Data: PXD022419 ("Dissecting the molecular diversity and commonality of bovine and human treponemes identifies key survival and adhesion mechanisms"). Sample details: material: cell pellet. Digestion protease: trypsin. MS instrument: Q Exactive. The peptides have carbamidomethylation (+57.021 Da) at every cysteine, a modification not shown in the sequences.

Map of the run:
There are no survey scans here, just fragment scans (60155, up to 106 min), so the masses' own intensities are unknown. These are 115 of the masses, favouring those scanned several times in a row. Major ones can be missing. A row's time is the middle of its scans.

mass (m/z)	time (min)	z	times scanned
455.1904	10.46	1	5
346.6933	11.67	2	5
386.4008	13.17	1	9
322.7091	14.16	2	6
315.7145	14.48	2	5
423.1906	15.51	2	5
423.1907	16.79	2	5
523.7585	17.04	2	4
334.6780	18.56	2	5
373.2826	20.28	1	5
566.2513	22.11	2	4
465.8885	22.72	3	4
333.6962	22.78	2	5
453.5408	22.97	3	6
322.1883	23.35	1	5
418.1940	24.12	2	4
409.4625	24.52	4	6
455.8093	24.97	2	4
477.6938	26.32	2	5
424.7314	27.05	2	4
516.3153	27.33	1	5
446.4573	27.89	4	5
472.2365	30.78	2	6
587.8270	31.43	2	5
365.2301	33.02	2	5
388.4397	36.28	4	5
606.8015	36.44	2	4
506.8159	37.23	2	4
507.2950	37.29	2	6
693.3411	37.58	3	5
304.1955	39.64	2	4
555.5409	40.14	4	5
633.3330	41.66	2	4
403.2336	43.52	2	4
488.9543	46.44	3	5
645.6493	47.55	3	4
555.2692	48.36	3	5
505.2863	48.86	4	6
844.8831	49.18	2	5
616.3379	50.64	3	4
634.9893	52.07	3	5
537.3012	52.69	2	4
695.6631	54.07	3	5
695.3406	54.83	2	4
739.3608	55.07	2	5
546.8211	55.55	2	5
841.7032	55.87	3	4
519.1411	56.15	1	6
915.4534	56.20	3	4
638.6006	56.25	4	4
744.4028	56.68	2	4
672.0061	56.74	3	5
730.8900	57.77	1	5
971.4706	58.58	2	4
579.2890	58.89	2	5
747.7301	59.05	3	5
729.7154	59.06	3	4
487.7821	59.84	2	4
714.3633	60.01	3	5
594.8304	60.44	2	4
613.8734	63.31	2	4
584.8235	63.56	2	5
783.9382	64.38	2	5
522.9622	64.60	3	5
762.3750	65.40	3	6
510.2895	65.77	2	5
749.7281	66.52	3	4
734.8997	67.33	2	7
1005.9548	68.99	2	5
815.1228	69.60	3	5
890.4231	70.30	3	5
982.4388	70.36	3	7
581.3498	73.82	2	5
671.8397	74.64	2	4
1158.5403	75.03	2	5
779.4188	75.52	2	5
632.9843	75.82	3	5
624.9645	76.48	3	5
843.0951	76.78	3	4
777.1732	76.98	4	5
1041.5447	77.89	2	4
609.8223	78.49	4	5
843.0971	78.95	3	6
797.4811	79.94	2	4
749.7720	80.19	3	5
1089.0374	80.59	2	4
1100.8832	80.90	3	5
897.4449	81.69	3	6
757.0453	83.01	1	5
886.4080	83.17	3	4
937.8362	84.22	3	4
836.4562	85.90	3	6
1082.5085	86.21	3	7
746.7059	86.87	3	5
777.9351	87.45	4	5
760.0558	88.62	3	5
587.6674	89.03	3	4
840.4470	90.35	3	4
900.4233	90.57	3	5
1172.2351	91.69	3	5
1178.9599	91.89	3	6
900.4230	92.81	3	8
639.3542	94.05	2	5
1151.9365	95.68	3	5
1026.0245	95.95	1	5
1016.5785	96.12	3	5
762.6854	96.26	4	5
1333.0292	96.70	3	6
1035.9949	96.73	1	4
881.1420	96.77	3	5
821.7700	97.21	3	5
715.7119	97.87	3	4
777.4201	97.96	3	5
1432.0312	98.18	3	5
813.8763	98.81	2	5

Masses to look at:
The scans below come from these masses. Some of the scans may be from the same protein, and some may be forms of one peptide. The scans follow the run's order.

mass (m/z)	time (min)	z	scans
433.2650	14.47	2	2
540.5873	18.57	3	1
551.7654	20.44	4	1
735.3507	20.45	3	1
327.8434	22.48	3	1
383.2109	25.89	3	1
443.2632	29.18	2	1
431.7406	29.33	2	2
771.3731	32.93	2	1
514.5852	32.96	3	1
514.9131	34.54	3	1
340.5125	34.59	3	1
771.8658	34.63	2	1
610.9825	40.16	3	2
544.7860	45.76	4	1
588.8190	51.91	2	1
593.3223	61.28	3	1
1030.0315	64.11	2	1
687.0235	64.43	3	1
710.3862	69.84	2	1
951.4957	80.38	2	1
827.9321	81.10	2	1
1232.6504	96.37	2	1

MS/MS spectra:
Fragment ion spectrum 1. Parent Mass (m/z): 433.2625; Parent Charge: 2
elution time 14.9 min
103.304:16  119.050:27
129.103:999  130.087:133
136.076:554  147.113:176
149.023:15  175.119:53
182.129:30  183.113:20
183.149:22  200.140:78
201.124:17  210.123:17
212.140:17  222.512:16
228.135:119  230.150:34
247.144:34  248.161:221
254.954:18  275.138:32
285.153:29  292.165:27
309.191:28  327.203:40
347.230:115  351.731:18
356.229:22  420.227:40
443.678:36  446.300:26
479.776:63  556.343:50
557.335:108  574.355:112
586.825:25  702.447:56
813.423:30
Putative peptide: YKQVVTK 0.99
Protein: P83100 family protein (FUT82_03495, A0AAE6M6X1, Treponema phagedenis)
Marked peaks: y1-H2O at 129.103 | y1-NH3 at 130.087 | imm. Y at 136.076 | y1 at 147.113 | internal VT-H2O at 183.113 | internal QV-CO at 200.140 | internal VT at 201.124 | internal QV at 228.135 | y2-H2O at 230.150 | y2 at 248.161 | b2-NH3 at 275.138 | b2 at 292.165 | internal QVV at 327.203 | y3 at 347.230 | y6^2 at 351.731 | internal KQV at 356.229 | b3 at 420.227 | y4 at 446.300 | y5-H2O at 556.343 | y5-NH3 at 557.335 | y5 at 574.355 | y6 at 702.447

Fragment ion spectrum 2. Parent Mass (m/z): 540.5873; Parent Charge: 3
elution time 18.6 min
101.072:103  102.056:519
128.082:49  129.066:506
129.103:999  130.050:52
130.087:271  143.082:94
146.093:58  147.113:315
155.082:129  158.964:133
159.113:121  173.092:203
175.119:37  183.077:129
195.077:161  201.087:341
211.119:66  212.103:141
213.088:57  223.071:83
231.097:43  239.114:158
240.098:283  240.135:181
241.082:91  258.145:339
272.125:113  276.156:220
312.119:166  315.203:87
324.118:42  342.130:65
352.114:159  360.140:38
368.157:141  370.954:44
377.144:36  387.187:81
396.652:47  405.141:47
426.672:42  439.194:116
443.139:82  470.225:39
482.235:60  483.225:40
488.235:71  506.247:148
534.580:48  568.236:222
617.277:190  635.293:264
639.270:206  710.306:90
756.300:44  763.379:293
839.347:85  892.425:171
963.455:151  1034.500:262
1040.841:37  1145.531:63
Putative peptide: QQEAEAAEKETEEK 0.99
Protein: P83100 family protein (FUT82_03495, A0AAE6M6X1, Treponema phagedenis)
Marked peaks: a1 at 101.072 | imm. E at 102.056 | y1-H2O at 129.103 | y1-NH3 at 130.087 | internal AA at 143.082 | y1 at 147.113 | internal EA-CO at 173.092 | internal EA-H2O at 183.077 | internal EA at 201.087 | internal ET-H2O at 213.088 | internal ET at 231.097 | b2-H2O at 239.114 | b2-NH3 at 240.098 | y2-H2O at 258.145 | internal AEA at 272.125 | y2 at 276.156 | internal ETE-H2O at 342.130 | internal ETE at 360.140 | b3-H2O at 368.157 | y3-H2O at 387.187 | b4-H2O at 439.194 | y8^2 at 482.235 | y4-H2O at 488.235 | y4 at 506.247 | precursor-H2O^3 at 534.580 | b5-H2O at 568.236 | y5-H2O at 617.277 | y5 at 635.293 | b6-H2O at 639.270 | b7-H2O at 710.306 | y6 at 763.379 | b8-H2O at 839.347 | y7 at 892.425 | y8 at 963.455 | y9 at 1034.500 | y10-H2O at 1145.531

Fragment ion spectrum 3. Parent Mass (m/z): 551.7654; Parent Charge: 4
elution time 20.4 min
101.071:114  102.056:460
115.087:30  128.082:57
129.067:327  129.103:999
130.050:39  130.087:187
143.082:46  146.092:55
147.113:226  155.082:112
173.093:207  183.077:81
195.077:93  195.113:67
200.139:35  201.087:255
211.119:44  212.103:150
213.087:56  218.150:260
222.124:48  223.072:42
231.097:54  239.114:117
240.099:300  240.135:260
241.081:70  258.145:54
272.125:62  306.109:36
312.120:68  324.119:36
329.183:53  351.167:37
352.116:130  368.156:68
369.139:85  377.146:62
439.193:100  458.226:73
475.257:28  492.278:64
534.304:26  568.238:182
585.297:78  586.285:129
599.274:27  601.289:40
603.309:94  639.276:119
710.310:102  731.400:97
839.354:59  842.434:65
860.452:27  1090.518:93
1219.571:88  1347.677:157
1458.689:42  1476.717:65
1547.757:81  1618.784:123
Compared with scan 2, the neutral mass is about 584.29 Da heavier. Shared peaks include scan 2's y1. Moved by the same mass: that scan's y2 to 860.452 (y7 here), y4 to 1090.518 (y9 here), y5 to 1219.571 (y10 here), y6 to 1347.677 (y11 here), y7 to 1476.717 (y12 here).
Putative peptide: QQEAEAAEKETEEKQQEAK 0.99
Protein: P83100 family protein (FUT82_03495, A0AAE6M6X1, Treponema phagedenis)
Marked peaks: a1 at 101.071 | imm. E at 102.056 | internal AA-CO at 115.087 | y1-H2O at 129.103 | y1-NH3 at 130.087 | internal AA at 143.082 | y1 at 147.113 | internal EA-CO at 173.093 | internal EA-H2O at 183.077 | y2-H2O at 200.139 | internal EA at 201.087 | internal ET-H2O at 213.087 | y2 at 218.150 | internal ET at 231.097 | b2-H2O at 239.114 | b2-NH3 at 240.099 | internal EK-H2O at 240.135 | internal EK at 258.145 | internal AEA at 272.125 | y3-H2O at 329.183 | b3-H2O at 368.156 | b3-NH3 at 369.139 | b4-H2O at 439.193 | y4-NH3 at 458.226 | y4 at 475.257 | b5-H2O at 568.238 | y5-H2O at 585.297 | y5-NH3 at 586.285 | b11-H2O^2 at 599.274 | y10-H2O^2 at 601.289 | y5 at 603.309 | b6-H2O at 639.276 | b7-H2O at 710.310 | y6 at 731.400 | b8-H2O at 839.354 | y7-H2O at 842.434 | y7 at 860.452 | y9 at 1090.518 | y10 at 1219.571 | y11 at 1347.677 | y12-H2O at 1458.689 | y12 at 1476.717 | y13 at 1547.757 | y14 at 1618.784

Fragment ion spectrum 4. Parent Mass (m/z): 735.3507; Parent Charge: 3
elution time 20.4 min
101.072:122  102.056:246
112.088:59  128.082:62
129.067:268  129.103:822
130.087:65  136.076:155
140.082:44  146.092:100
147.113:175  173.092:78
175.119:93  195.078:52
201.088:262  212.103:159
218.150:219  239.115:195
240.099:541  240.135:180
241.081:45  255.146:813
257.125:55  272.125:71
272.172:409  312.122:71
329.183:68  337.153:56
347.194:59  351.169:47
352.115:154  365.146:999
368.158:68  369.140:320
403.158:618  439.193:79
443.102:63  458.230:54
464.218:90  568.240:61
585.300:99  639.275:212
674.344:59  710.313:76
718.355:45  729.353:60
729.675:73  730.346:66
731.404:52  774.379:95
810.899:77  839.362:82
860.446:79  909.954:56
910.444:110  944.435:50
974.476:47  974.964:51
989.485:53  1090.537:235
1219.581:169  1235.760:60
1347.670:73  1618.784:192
Same neutral mass as scan 3, at another charge and at about the same time. The peaks in common include scan 3's y1, y2, y6, y7, y9, y10, y11 and y14.
Putative peptide: QQEAEAAEKETEEKQQEAK 0.99
Protein: P83100 family protein (FUT82_03495, A0AAE6M6X1, Treponema phagedenis)
Marked peaks: a1 at 101.072 | imm. E at 102.056 | y1-H2O at 129.103 | y1-NH3 at 130.087 | y1 at 147.113 | y2 at 218.150 | b2-H2O at 239.115 | b2-NH3 at 240.099 | b2 at 257.125 | internal AEA at 272.125 | y3-H2O at 329.183 | y3 at 347.194 | b3-H2O at 368.158 | b3-NH3 at 369.140 | b4-H2O at 439.193 | y4-NH3 at 458.230 | b5-H2O at 568.240 | y5-H2O at 585.300 | b6-H2O at 639.275 | y11^2 at 674.344 | b7-H2O at 710.313 | precursor-H2O^3 at 729.353 | precursor-NH3^3 at 729.675 | y12-NH3^2 at 730.346 | y6 at 731.404 | y13^2 at 774.379 | b8-H2O at 839.362 | y7 at 860.446 | y16^2 at 909.954 | y17^2 at 974.476 | y8 at 989.485 | y9 at 1090.537 | y10 at 1219.581 | y11 at 1347.670 | y14 at 1618.784

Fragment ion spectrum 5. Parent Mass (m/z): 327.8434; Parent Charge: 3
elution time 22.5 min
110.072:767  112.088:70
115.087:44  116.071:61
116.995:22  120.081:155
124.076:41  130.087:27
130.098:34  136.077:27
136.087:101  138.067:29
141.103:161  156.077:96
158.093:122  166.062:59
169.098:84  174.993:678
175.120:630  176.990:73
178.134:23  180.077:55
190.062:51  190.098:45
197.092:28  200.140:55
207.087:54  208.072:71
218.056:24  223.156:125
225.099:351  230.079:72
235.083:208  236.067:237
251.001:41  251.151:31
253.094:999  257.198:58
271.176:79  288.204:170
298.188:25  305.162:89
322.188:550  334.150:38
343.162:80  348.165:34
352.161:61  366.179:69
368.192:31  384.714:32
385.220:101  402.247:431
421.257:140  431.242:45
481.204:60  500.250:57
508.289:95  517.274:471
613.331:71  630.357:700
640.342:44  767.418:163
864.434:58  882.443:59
Putative peptide: VDHIDNIR 0.99
Protein: P83100 family protein (FUT82_03495, A0AAE6M6X1, Treponema phagedenis)
Marked peaks: imm. H at 110.072 | imm. R-NH3 at 112.088 | y1-NH3 at 158.093 | y1 at 175.120 | b2-H2O at 197.092 | internal HI-CO at 223.156 | internal DH-CO at 225.099 | internal DN at 230.079 | internal HI at 251.151 | internal DH at 253.094 | y2-NH3 at 271.176 | y2 at 288.204 | b3-H2O at 334.150 | internal IDN at 343.162 | b3 at 352.161 | internal DHI at 366.179 | y3-NH3 at 385.220 | y3 at 402.247 | internal DHID at 481.204 | y4-NH3 at 500.250 | y4 at 517.274 | y5-NH3 at 613.331 | y5 at 630.357 | y6 at 767.418 | y7-H2O at 864.434 | y7 at 882.443

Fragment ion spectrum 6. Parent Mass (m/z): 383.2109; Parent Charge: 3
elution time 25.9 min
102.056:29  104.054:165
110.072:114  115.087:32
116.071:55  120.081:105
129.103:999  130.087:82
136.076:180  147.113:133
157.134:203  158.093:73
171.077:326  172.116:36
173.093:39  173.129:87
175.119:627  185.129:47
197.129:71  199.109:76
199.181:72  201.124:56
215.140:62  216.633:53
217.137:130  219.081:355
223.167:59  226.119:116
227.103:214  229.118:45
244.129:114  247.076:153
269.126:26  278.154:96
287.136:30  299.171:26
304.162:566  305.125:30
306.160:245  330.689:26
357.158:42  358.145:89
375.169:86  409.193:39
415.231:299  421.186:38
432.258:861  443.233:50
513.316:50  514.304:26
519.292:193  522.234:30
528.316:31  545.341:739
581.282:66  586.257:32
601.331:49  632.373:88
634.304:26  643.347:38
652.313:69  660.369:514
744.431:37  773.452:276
Putative peptide: KDMIDLKER 0.99
Protein: P83100 family protein (FUT82_03495, A0AAE6M6X1, Treponema phagedenis)
Marked peaks: imm. E at 102.056 | imm. M at 104.054 | y1-NH3 at 158.093 | y1 at 175.119 | internal ID-CO at 201.124 | y3^2 at 216.633 | internal DM-CO at 219.081 | b2-H2O at 226.119 | b2-NH3 at 227.103 | internal ID at 229.118 | b2 at 244.129 | internal DM at 247.076 | y2-NH3 at 287.136 | y2 at 304.162 | y5^2 at 330.689 | b3-H2O at 357.158 | b3-NH3 at 358.145 | b3 at 375.169 | y3-NH3 at 415.231 | y3 at 432.258 | y4-NH3 at 528.316 | y4 at 545.341 | b5-NH3 at 586.257 | y5-NH3 at 643.347 | y5 at 660.369 | y6 at 773.452

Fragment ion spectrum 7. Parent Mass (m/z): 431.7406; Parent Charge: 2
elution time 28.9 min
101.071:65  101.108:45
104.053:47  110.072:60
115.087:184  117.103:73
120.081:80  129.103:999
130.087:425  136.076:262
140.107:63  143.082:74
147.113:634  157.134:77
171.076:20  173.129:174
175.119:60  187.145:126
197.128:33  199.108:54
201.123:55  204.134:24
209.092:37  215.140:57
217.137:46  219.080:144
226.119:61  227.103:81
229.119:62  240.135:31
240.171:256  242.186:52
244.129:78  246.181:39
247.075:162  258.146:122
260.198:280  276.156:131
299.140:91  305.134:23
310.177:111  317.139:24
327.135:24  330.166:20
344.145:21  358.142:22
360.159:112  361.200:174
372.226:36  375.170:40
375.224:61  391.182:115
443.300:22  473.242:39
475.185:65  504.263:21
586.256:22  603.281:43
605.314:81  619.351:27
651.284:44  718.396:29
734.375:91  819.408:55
Compared with scan 6, this peptide measures about 285.14 Da lighter. Recurring here: scan 6's b2 and b3. Moved by the same mass: scan 6's y3 to 147.113 (y1 here), y4 to 260.198 (y2 here), y5 to 375.224 (y3 here).
Putative peptide: KDMIDLK 0.99
Protein: P83100 family protein (FUT82_03495, A0AAE6M6X1, Treponema phagedenis)
Marked peaks: a1 at 101.108 | imm. M at 104.053 | y1-H2O at 129.103 | y1-NH3 at 130.087 | y1 at 147.113 | b2-H2O at 226.119 | b2-NH3 at 227.103 | y2-H2O at 242.186 | b2 at 244.129 | y2 at 260.198 | y5^2 at 310.177 | b3-NH3 at 358.142 | internal DMI at 360.159 | b3 at 375.170 | y3 at 375.224 | internal MIDL at 473.242 | internal DMID at 475.185 | b5-NH3 at 586.256 | b5 at 603.281 | y5 at 619.351 | y6 at 734.375
Further peaks fit a co-eluting peptide: AALTIDEK (2+, m/z 430.74): b2 at 143.082 | y2 at 276.156 | y3 at 391.182 | y4 at 504.263 | y5 at 605.314 | y6 at 718.396

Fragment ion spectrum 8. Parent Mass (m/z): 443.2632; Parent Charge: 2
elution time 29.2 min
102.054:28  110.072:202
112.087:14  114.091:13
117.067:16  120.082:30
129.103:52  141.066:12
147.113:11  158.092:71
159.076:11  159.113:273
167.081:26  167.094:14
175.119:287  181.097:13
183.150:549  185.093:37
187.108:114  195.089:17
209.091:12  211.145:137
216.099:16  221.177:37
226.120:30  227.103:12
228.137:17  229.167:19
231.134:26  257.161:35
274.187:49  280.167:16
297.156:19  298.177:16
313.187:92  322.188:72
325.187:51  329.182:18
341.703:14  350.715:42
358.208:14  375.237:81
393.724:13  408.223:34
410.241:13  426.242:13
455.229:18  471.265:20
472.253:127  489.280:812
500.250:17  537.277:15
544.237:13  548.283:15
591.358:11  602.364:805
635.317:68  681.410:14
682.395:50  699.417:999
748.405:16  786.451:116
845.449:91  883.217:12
Putative peptide: VSPLNTVR 0.99
Protein: P83100 family protein (FUT82_03495, A0AAE6M6X1, Treponema phagedenis)
Marked peaks: imm. R-NH3 at 112.087 | y1-NH3 at 158.092 | a2 at 159.113 | internal SP-H2O at 167.081 | y1 at 175.119 | internal PL-CO at 183.150 | internal SP at 185.093 | b2 at 187.108 | internal PL at 211.145 | internal NT at 216.099 | internal LN at 228.137 | y2-NH3 at 257.161 | y2 at 274.187 | internal SPL-H2O at 280.167 | internal SPL at 298.177 | internal PLN at 325.187 | internal LNT at 329.182 | y6-NH3^2 at 341.703 | y3-NH3 at 358.208 | y3 at 375.237 | y7^2 at 393.724 | y4-H2O at 471.265 | y4-NH3 at 472.253 | y4 at 489.280 | y5 at 602.364 | y6-H2O at 681.410 | y6-NH3 at 682.395 | y6 at 699.417 | y7 at 786.451
Further peaks fit a co-eluting peptide: SGENKDVGHPISPEFR (4+, m/z 442.97): y2 at 322.188 | y4 at 548.283 | y5 at 635.317 | y6 at 748.405 | y7 at 845.449

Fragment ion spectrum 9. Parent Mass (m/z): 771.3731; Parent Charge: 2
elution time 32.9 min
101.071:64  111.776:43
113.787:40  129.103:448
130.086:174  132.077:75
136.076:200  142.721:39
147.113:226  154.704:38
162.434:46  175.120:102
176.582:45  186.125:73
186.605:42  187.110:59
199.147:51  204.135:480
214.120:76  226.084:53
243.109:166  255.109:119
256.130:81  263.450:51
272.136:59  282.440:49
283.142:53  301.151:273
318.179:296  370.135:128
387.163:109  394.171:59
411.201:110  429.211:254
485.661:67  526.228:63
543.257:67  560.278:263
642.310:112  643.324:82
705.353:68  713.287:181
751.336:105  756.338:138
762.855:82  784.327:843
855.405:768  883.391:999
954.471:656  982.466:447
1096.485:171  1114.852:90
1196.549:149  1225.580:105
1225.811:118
Putative peptide: DRDYYAVVNQNGK 0.99
Protein: P83100 family protein (FUT82_03495, A0AAE6M6X1, Treponema phagedenis)
Marked peaks: imm. Q at 101.071 | y1-H2O at 129.103 | y1-NH3 at 130.086 | imm. Y at 136.076 | y1 at 147.113 | y2-H2O at 186.125 | y2-NH3 at 187.110 | y2 at 204.135 | internal VN at 214.120 | internal NQ at 243.109 | b2-NH3 at 255.109 | b2 at 272.136 | y3-NH3 at 301.151 | y3 at 318.179 | b3-NH3 at 370.135 | b3 at 387.163 | y4-NH3 at 429.211 | y5-NH3 at 543.257 | y5 at 560.278 | y6-NH3 at 642.310 | y12-NH3^2 at 705.353 | b5 at 713.287 | precursor-NH3^2 at 762.855 | b6 at 784.327 | a7 at 855.405 | b7 at 883.391 | a8 at 954.471 | b8 at 982.466

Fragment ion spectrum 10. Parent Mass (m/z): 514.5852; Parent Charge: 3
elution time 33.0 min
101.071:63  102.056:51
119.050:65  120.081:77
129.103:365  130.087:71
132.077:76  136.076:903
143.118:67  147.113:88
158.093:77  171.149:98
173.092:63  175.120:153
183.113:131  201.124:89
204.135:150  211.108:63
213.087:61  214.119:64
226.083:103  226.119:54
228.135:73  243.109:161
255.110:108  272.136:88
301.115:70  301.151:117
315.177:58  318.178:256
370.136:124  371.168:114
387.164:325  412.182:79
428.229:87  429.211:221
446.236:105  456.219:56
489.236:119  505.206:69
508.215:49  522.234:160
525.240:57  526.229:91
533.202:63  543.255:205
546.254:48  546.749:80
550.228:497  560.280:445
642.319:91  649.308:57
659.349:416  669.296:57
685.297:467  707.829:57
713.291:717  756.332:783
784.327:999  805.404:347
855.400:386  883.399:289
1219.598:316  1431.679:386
Same neutral mass as scan 9, in a different charge state and at about the same time. Recurring here: scan 9's b3, b5, b6, b7, y1, y2, y3 and y5.
Putative peptide: DRDYYAVVNQNGK 0.99
Protein: P83100 family protein (FUT82_03495, A0AAE6M6X1, Treponema phagedenis)
Marked peaks: imm. Q at 101.071 | y1-H2O at 129.103 | y1-NH3 at 130.087 | imm. Y at 136.076 | y1 at 147.113 | y2 at 204.135 | internal VN at 214.119 | internal NQ at 243.109 | b2-NH3 at 255.110 | b2 at 272.136 | y3-NH3 at 301.151 | y3 at 318.178 | b3-NH3 at 370.136 | b3 at 387.164 | y4-H2O at 428.229 | y4-NH3 at 429.211 | y4 at 446.236 | internal VNQN at 456.219 | a4 at 522.234 | b4-NH3 at 533.202 | y5-NH3 at 543.255 | b4 at 550.228 | y5 at 560.280 | y6-NH3 at 642.319 | y6 at 659.349 | a5 at 685.297 | b5 at 713.291 | a6 at 756.332 | b6 at 784.327 | a7 at 855.400 | b7 at 883.399

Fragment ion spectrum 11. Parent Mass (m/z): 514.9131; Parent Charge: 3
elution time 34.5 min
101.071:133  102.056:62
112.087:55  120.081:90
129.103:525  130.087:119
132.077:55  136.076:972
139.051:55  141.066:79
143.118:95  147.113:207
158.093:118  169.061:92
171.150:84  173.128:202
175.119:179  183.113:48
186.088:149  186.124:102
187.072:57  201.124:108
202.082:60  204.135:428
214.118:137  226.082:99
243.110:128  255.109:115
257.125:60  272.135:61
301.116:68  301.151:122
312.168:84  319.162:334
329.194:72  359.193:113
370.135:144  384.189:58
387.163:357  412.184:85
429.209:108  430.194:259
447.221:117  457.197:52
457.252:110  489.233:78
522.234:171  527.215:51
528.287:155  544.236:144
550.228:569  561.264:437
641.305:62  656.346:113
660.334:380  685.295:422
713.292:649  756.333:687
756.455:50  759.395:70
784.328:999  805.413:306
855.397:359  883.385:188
Compared with scan 10, this peptide measures about 0.98 Da heavier. The peaks in common include that scan's b2, b3, b4, b5, b6, y1 and y2. Shifted by that mass: that scan's y3 to 319.162, y4 to 447.221, y5 to 561.264, y6 to 660.334.
Putative peptide: DRDYYAVVNQN[Deamidated]GK 0.99
Protein: P83100 family protein (FUT82_03495, A0AAE6M6X1, Treponema phagedenis)
Marked peaks: imm. Q at 101.071 | imm. R-NH3 at 112.087 | y1-H2O at 129.103 | y1-NH3 at 130.087 | imm. Y at 136.076 | y1 at 147.113 | y2-H2O at 186.124 | y2 at 204.135 | internal VN at 214.118 | internal NQ at 243.110 | b2-NH3 at 255.109 | b2 at 272.135 | internal QN[Deamidated]G at 301.116 | y3-H2O at 301.151 | y3 at 319.162 | b3-NH3 at 370.135 | b3 at 387.163 | y4-H2O at 429.209 | y4-NH3 at 430.194 | y4 at 447.221 | a4 at 522.234 | y5-NH3 at 544.236 | b4 at 550.228 | y5 at 561.264 | y6 at 660.334 | a5 at 685.295 | b5 at 713.292 | a6 at 756.333 | y7 at 759.395 | b6 at 784.328

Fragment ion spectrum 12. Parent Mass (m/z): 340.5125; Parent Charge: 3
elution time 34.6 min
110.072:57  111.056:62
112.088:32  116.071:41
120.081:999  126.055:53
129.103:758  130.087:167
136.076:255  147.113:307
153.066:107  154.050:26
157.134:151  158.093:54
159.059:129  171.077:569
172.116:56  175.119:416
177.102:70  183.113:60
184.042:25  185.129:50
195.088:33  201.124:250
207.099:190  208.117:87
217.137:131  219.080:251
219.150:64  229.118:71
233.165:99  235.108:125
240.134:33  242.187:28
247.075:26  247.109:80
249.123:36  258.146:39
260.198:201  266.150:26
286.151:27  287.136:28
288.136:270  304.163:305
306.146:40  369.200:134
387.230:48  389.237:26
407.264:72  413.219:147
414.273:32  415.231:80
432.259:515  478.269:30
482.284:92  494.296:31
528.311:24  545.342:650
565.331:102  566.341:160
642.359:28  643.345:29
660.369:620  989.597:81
Against scan 6, this peptide measures about 128.10 Da lighter. Shared peaks include scan 6's y1, y2, y3, y4 and y5. Shifted by that mass: that scan's b3 to 247.075 (b2 here).
Putative peptide: DMIDLKER 0.99
Protein: P83100 family protein (FUT82_03495, A0AAE6M6X1, Treponema phagedenis)
Marked peaks: imm. R-NH3 at 112.088 | y1-NH3 at 158.093 | y1 at 175.119 | y3-NH3^2 at 208.117 | a2 at 219.080 | b2 at 247.075 | y2-H2O at 286.151 | y2-NH3 at 287.136 | y2 at 304.163 | y6^2 at 387.230 | y3-NH3 at 415.231 | y3 at 432.259 | y4-NH3 at 528.311 | y4 at 545.342 | y5-H2O at 642.359 | y5-NH3 at 643.345 | y5 at 660.369

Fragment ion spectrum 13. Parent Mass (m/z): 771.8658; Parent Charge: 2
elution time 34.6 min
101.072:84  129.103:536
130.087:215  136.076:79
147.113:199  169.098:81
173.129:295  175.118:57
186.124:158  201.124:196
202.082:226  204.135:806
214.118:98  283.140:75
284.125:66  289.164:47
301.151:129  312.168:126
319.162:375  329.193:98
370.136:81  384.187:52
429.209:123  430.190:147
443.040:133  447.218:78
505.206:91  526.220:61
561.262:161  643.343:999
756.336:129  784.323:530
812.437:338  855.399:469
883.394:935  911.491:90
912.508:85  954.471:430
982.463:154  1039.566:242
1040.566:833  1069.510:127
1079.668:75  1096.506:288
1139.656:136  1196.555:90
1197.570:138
Same neutral mass as scan 11, in a different charge state and at about the same time. Recurring here: scan 11's b6, y1, y2, y3, y4 and y5.
Putative peptide: DRDYYAVVNQN[Deamidated]GK 0.99
Protein: P83100 family protein (FUT82_03495, A0AAE6M6X1, Treponema phagedenis)
Marked peaks: imm. Q at 101.072 | y1-H2O at 129.103 | y1-NH3 at 130.087 | imm. Y at 136.076 | y1 at 147.113 | y2-H2O at 186.124 | y2 at 204.135 | y3-H2O at 301.151 | y3 at 319.162 | b3-NH3 at 370.136 | y4-H2O at 429.209 | y4-NH3 at 430.190 | y4 at 447.218 | y5 at 561.262 | a6 at 756.336 | b6 at 784.323 | a7 at 855.399 | b7 at 883.394 | a8 at 954.471 | b8 at 982.463 | b9 at 1096.506

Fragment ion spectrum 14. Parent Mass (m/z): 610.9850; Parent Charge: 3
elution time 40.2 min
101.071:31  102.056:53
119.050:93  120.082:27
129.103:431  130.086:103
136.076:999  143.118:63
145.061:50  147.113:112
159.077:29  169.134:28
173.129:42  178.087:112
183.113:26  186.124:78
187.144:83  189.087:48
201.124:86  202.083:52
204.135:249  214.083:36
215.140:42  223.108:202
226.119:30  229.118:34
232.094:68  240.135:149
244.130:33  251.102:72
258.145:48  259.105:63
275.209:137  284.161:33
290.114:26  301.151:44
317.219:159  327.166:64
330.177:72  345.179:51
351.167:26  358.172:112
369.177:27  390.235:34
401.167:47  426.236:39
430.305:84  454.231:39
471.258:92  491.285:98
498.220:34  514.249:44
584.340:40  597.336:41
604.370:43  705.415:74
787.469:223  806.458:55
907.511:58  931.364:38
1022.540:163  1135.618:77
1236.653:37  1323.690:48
Putative peptide: YSGSLSTIDTTTITDKK 0.99
Protein: P83100 family protein (FUT82_03495, A0AAE6M6X1, Treponema phagedenis)
Marked peaks: y1-H2O at 129.103 | y1-NH3 at 130.086 | imm. Y at 136.076 | internal SG at 145.061 | y1 at 147.113 | internal SL-CO at 173.129 | internal SL-H2O at 183.113 | internal TI-CO at 187.144 | internal ST at 189.087 | internal SL at 201.124 | internal SGS-H2O at 214.083 | internal TI at 215.140 | a2 at 223.108 | internal ID at 229.118 | internal SGS at 232.094 | internal GSL-H2O at 240.135 | internal DK at 244.130 | b2 at 251.102 | internal GSL at 258.145 | y2 at 275.209 | b3-H2O at 290.114 | internal TDK-H2O at 327.166 | internal TDK at 345.179 | y3 at 390.235 | y4 at 491.285 | y5 at 604.370 | y6 at 705.415 | y7 at 806.458 | y8 at 907.511 | y9 at 1022.540 | y10 at 1135.618 | y11 at 1236.653 | y12 at 1323.690

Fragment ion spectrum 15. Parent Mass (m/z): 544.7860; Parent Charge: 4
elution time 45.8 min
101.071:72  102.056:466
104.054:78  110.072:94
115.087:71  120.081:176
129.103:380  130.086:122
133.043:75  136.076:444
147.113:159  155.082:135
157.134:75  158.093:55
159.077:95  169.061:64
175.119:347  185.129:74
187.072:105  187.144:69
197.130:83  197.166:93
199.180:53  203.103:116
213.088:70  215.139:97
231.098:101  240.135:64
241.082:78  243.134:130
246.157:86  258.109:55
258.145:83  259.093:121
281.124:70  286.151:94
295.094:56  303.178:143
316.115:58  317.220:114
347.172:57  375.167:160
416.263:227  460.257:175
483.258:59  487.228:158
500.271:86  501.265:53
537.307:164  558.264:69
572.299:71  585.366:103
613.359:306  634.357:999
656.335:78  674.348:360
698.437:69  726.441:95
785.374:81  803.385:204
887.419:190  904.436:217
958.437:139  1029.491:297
Putative peptide: KDKEAAEDAALEGTLPGYGLK 0.90
Protein: P83100 family protein (FUT82_03495, A0AAE6M6X1, Treponema phagedenis)
Marked peaks: imm. E at 102.056 | y1-H2O at 129.103 | y1-NH3 at 130.086 | imm. Y at 136.076 | y1 at 147.113 | internal DAA at 258.109 | internal AED at 316.115 | y3 at 317.220 | internal PGYG at 375.167 | b4-H2O at 483.258 | b4 at 501.265 | y5 at 537.307 | b5 at 572.299 | y6 at 634.357 | b8 at 887.419 | b9 at 958.437 | b10 at 1029.491
Further peaks fit a co-eluting peptide: KEELLLTEEELQR (3+, m/z 543.96): y1 at 175.119 | b2 at 258.145 | y2 at 303.178 | y3 at 416.263 | b4 at 500.271 | b5 at 613.359 | y5 at 674.348 | b6 at 726.441 | y7 at 904.436

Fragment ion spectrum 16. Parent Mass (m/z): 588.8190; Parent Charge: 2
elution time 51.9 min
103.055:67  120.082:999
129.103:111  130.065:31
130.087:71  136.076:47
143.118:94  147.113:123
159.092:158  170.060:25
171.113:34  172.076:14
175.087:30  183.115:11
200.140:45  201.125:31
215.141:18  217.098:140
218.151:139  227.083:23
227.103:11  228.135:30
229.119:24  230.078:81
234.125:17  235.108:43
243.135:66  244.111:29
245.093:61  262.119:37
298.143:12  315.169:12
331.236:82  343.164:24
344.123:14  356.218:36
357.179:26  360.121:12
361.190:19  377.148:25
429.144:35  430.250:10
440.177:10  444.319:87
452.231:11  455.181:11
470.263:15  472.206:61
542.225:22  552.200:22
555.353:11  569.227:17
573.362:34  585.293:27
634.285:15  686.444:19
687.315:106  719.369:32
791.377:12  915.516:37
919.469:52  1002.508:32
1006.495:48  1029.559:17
Putative peptide: FNDNLELLAK 0.99
Protein: P83100 family protein (FUT82_03495, A0AAE6M6X1, Treponema phagedenis)
Marked peaks: imm. F at 120.082 | y1-H2O at 129.103 | y1-NH3 at 130.087 | y1 at 147.113 | y2-H2O at 200.140 | y2-NH3 at 201.125 | internal LE-CO at 215.141 | y2 at 218.151 | internal NL at 228.135 | internal ND at 230.078 | a2 at 234.125 | internal LE at 243.135 | b2-H2O at 244.111 | b2-NH3 at 245.093 | b2 at 262.119 | y3 at 331.236 | internal DNL at 343.164 | internal NDN at 344.123 | internal LEL at 356.218 | internal NLE at 357.179 | b3-NH3 at 360.121 | b3 at 377.148 | y4 at 444.319 | internal NLEL at 470.263 | internal DNLE at 472.206 | y5-H2O at 555.353 | y5 at 573.362 | y6 at 686.444 | y8 at 915.516 | y9 at 1029.559

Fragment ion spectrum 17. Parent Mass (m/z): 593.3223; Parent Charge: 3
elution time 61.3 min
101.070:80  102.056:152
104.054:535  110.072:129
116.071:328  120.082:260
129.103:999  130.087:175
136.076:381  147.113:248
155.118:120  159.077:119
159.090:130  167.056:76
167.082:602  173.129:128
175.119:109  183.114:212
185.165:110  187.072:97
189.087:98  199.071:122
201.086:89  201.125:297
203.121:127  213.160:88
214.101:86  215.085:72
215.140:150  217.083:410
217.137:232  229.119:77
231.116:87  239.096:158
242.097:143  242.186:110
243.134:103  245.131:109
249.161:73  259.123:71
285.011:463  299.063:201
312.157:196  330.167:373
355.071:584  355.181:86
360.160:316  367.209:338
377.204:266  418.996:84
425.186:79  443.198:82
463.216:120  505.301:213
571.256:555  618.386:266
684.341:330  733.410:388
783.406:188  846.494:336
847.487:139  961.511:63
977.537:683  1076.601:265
Putative peptide: QMLSEIVMLDLKTEK 0.99
Protein: P83100 family protein (FUT82_03495, A0AAE6M6X1, Treponema phagedenis)
Marked peaks: a1 at 101.070 | imm. E at 102.056 | imm. M at 104.054 | y1-H2O at 129.103 | y1-NH3 at 130.087 | y1 at 147.113 | b2-H2O at 242.097 | internal LSE-H2O at 312.157 | internal LSE at 330.167 | b3-H2O at 355.181 | internal MLD at 360.160 | y6^2 at 367.209 | y3 at 377.204 | b4-NH3 at 443.198 | y4 at 505.301 | b5-H2O at 571.256 | y5 at 618.386 | b6-H2O at 684.341 | y6 at 733.410 | b7-H2O at 783.406 | y7 at 846.494 | y8 at 977.537 | y9 at 1076.601

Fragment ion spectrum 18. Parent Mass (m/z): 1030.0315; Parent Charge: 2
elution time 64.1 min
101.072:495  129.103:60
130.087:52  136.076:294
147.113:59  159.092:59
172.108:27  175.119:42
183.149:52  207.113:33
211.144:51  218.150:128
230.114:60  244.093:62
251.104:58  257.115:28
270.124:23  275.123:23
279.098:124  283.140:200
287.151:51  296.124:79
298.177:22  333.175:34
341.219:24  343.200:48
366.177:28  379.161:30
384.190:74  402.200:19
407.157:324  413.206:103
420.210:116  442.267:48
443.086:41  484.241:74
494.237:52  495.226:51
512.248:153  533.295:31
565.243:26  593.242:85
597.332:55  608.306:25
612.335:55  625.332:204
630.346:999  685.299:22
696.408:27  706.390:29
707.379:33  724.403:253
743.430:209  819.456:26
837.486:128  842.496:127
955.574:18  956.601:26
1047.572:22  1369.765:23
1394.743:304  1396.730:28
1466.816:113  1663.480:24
Putative peptide: YDQWPGQTQIVIPLSDAK 0.99
Protein: P83100 family protein (FUT82_03495, A0AAE6M6X1, Treponema phagedenis)
Marked peaks: imm. Q at 101.072 | y1-H2O at 129.103 | y1-NH3 at 130.087 | imm. Y at 136.076 | y1 at 147.113 | imm. W at 159.092 | internal IP-CO at 183.149 | internal IP at 211.144 | y2 at 218.150 | internal QT at 230.114 | internal DQ at 244.093 | a2 at 251.104 | b2 at 279.098 | internal PGQ at 283.140 | internal PLS at 298.177 | y3 at 333.175 | internal QIV at 341.219 | internal TQI at 343.200 | a3 at 379.161 | internal PGQT at 384.190 | y4-H2O at 402.200 | b3 at 407.157 | internal PLSD at 413.206 | y4 at 420.210 | internal TQIV at 442.267 | internal PLSDA at 484.241 | internal PGQTQ at 512.248 | y5 at 533.295 | a4 at 565.243 | b4 at 593.242 | y6-H2O at 612.335 | internal PGQTQI at 625.332 | y6 at 630.346 | y7 at 743.430 | y8 at 842.496 | y9 at 955.574 | y13 at 1369.765 | y14 at 1466.816

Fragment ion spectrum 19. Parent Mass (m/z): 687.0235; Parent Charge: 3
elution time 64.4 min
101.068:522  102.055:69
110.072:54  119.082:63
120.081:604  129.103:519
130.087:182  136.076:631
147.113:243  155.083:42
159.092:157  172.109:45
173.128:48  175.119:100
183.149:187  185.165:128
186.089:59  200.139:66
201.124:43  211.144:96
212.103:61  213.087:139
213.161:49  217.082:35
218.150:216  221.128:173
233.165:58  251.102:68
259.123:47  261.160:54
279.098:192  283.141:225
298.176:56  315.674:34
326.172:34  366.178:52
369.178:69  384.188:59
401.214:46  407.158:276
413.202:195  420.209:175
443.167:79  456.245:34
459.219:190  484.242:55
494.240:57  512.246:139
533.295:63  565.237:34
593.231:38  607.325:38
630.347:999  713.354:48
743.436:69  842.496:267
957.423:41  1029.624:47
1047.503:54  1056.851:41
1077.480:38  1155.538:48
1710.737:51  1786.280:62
Same neutral mass as scan 18, in a different charge state and at about the same time. Shared peaks include scan 18's b4, y1, y2, y4, y5, y6, y7 and y8.
Putative peptide: YDQWPGQTQIVIPLSDAK 0.99
Protein: P83100 family protein (FUT82_03495, A0AAE6M6X1, Treponema phagedenis)
Marked peaks: y1-H2O at 129.103 | y1-NH3 at 130.087 | imm. Y at 136.076 | y1 at 147.113 | internal PG at 155.083 | imm. W at 159.092 | internal IP-CO at 183.149 | internal IV-CO at 185.165 | internal GQ at 186.089 | y2-H2O at 200.139 | y2-NH3 at 201.124 | internal IP at 211.144 | internal IV at 213.161 | y2 at 218.150 | a2 at 251.102 | b2 at 279.098 | internal PGQ at 283.141 | internal PLS at 298.176 | y6^2 at 315.674 | internal PGQT at 384.188 | b3 at 407.158 | internal PLSD at 413.202 | y4 at 420.209 | internal PLSDA at 484.242 | internal PGQTQ at 512.246 | y5 at 533.295 | b4 at 593.231 | y6 at 630.347 | y7 at 743.436 | y8 at 842.496

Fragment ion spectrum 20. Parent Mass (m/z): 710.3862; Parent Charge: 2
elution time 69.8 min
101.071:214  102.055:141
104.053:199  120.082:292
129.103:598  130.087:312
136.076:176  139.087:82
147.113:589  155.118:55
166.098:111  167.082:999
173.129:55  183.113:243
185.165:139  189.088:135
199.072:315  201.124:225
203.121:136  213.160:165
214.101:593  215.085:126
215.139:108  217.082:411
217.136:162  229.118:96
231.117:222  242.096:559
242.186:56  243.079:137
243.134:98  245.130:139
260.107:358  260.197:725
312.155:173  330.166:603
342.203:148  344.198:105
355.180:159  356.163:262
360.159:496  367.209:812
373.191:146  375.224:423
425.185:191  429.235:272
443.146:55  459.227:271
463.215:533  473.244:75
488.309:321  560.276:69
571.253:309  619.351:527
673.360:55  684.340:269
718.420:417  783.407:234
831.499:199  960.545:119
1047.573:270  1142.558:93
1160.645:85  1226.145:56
Compared with scan 17, the neutral mass is about 358.19 Da lighter. Recurring here: that scan's y1. Shifted by that mass: scan 17's y5 to 260.197 (y2 here), y6 to 375.224 (y3 here), y7 to 488.309 (y4 here), y8 to 619.351 (y5 here), y9 to 718.420 (y6 here).
Putative peptide: QMLSEIVMLDLK 0.99
Protein: P83100 family protein (FUT82_03495, A0AAE6M6X1, Treponema phagedenis)
Marked peaks: a1 at 101.071 | imm. E at 102.055 | imm. M at 104.053 | y1-H2O at 129.103 | y1-NH3 at 130.087 | y1 at 147.113 | internal LS-CO at 173.129 | internal LS-H2O at 183.113 | internal IV-CO at 185.165 | internal SE-CO at 189.088 | internal SE-H2O at 199.072 | internal LS at 201.124 | internal VM-CO at 203.121 | internal IV at 213.160 | internal EI-CO at 215.139 | internal SE at 217.082 | internal ML-CO at 217.136 | internal LD at 229.118 | internal VM at 231.117 | b2-H2O at 242.096 | y2-H2O at 242.186 | b2-NH3 at 243.079 | internal EI at 243.134 | internal ML at 245.130 | b2 at 260.107 | y2 at 260.197 | internal LSE-H2O at 312.155 | internal LSE at 330.166 | internal EIV at 342.203 | internal IVM at 344.198 | b3-H2O at 355.180 | b3-NH3 at 356.163 | internal MLD at 360.159 | b3 at 373.191 | y3 at 375.224 | internal SEIV at 429.235 | internal VMLD at 459.227 | internal EIVM at 473.244 | y4 at 488.309 | b5-H2O at 571.253 | y5 at 619.351 | b6-H2O at 684.340 | y6 at 718.420 | b7-H2O at 783.407 | y7 at 831.499 | y8 at 960.545 | y9 at 1047.573 | b10-H2O at 1142.558

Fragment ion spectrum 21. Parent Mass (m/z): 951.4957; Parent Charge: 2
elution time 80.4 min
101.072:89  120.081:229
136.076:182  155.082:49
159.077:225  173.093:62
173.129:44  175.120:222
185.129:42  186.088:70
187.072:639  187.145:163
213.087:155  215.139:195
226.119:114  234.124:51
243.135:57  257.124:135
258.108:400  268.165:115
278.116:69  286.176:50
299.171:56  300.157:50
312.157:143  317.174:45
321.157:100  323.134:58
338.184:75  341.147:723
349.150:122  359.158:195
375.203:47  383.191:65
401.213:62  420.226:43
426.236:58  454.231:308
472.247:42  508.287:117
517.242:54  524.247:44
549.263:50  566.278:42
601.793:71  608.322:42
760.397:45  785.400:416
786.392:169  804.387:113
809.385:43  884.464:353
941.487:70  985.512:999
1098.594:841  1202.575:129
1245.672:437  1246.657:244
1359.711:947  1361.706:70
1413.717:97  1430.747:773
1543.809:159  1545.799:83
Putative peptide: DAATLANFITVYNAVYR 0.99
Protein: P83100 family protein (FUT82_03495, A0AAE6M6X1, Treponema phagedenis)
Marked peaks: imm. F at 120.081 | imm. Y at 136.076 | internal AT-H2O at 155.082 | a2 at 159.077 | internal AT at 173.093 | y1 at 175.120 | internal LA at 185.129 | internal AN at 186.088 | b2 at 187.072 | internal TL-CO at 187.145 | internal TL at 215.139 | b3 at 258.108 | internal ATL-H2O at 268.165 | internal YN at 278.116 | internal ATL at 286.176 | internal LAN at 299.171 | y2-NH3 at 321.157 | y2 at 338.184 | b4-H2O at 341.147 | internal YNA at 349.150 | b4 at 359.158 | internal NFI at 375.203 | y3-NH3 at 420.226 | b5-H2O at 454.231 | b5 at 472.247 | y4 at 508.287 | y6 at 785.400 | b8-H2O at 786.392 | b8 at 804.387 | y7 at 884.464 | y8 at 985.512 | y9 at 1098.594 | y10 at 1245.672 | y11 at 1359.711 | y12-NH3 at 1413.717 | y12 at 1430.747 | y13 at 1543.809

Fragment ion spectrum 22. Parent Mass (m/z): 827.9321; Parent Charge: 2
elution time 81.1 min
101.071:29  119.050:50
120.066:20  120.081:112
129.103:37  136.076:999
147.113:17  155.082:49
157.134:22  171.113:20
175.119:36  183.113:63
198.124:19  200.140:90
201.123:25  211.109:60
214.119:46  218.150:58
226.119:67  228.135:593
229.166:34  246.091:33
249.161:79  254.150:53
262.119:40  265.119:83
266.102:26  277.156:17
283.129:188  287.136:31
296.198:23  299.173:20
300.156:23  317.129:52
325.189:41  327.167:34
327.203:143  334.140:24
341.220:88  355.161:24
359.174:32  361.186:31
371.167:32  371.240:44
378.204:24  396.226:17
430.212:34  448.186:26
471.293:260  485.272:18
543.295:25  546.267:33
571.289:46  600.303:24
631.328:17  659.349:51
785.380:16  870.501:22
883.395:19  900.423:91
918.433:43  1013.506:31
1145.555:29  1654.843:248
Putative peptide: unassigned
Part of the spectrum fits: INMALFEGLVAIDPQTGGAIPGVAK (3+, m/z 828.12): y1 at 147.113 | y2 at 218.150 | b2 at 228.135 | b3 at 359.174 | b4 at 430.212 | y5 at 471.293 | b5 at 543.295 | y10 at 870.501

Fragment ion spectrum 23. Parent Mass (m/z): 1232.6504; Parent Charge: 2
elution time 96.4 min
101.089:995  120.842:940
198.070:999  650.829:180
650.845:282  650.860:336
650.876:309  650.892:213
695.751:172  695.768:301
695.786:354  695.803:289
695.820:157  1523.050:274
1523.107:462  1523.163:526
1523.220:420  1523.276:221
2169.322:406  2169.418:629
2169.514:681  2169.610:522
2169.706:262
Putative peptide: no peptide assigned

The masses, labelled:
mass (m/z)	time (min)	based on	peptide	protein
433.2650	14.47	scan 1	YKQVVTK	P83100 family protein (A0AAE6M6X1)
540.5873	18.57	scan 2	QQEAEAAEKETEEK	P83100 family protein (A0AAE6M6X1)
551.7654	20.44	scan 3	QQEAEAAEKETEEKQQEAK	P83100 family protein (A0AAE6M6X1)
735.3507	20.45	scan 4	QQEAEAAEKETEEKQQEAK	P83100 family protein (A0AAE6M6X1)
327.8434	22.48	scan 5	VDHIDNIR	P83100 family protein (A0AAE6M6X1)
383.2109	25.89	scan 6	KDMIDLKER	P83100 family protein (A0AAE6M6X1)
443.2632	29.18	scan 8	VSPLNTVR	P83100 family protein (A0AAE6M6X1)
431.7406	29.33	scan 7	KDMIDLK	P83100 family protein (A0AAE6M6X1)
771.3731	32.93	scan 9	DRDYYAVVNQNGK	P83100 family protein (A0AAE6M6X1)
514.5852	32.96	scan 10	DRDYYAVVNQNGK	P83100 family protein (A0AAE6M6X1)
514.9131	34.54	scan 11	DRDYYAVVNQN[Deamidated]GK	P83100 family protein (A0AAE6M6X1)
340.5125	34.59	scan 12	DMIDLKER	P83100 family protein (A0AAE6M6X1)
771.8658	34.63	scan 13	DRDYYAVVNQN[Deamidated]GK	P83100 family protein (A0AAE6M6X1)
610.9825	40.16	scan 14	YSGSLSTIDTTTITDKK	P83100 family protein (A0AAE6M6X1)
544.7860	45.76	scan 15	KDKEAAEDAALEGTLPGYGLK	P83100 family protein (A0AAE6M6X1)
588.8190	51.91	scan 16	FNDNLELLAK	P83100 family protein (A0AAE6M6X1)
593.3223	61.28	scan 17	QMLSEIVMLDLKTEK	P83100 family protein (A0AAE6M6X1)
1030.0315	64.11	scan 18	YDQWPGQTQIVIPLSDAK	P83100 family protein (A0AAE6M6X1)
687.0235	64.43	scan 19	YDQWPGQTQIVIPLSDAK	P83100 family protein (A0AAE6M6X1)
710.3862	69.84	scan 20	QMLSEIVMLDLK	P83100 family protein (A0AAE6M6X1)
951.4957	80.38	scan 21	DAATLANFITVYNAVYR	P83100 family protein (A0AAE6M6X1)
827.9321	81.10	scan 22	unknown	-
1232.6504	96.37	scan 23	unknown	-

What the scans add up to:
- Scans 1, 2, 3, 4, 5, 6, 7, 8, 9, 10, 11, 12, 13, 14, 15, 16, 17, 18, 19, 20 and 21: 16 peptides of P83100 family protein (FUT82_03495, A0AAE6M6X1, Treponema phagedenis). These scans cover residues 101-108, 125-141, 151-157, 170-204, 221-229, 311-329, 376-396, 402-416, 420-427, 481-493 and 499-508 of its 549 residues.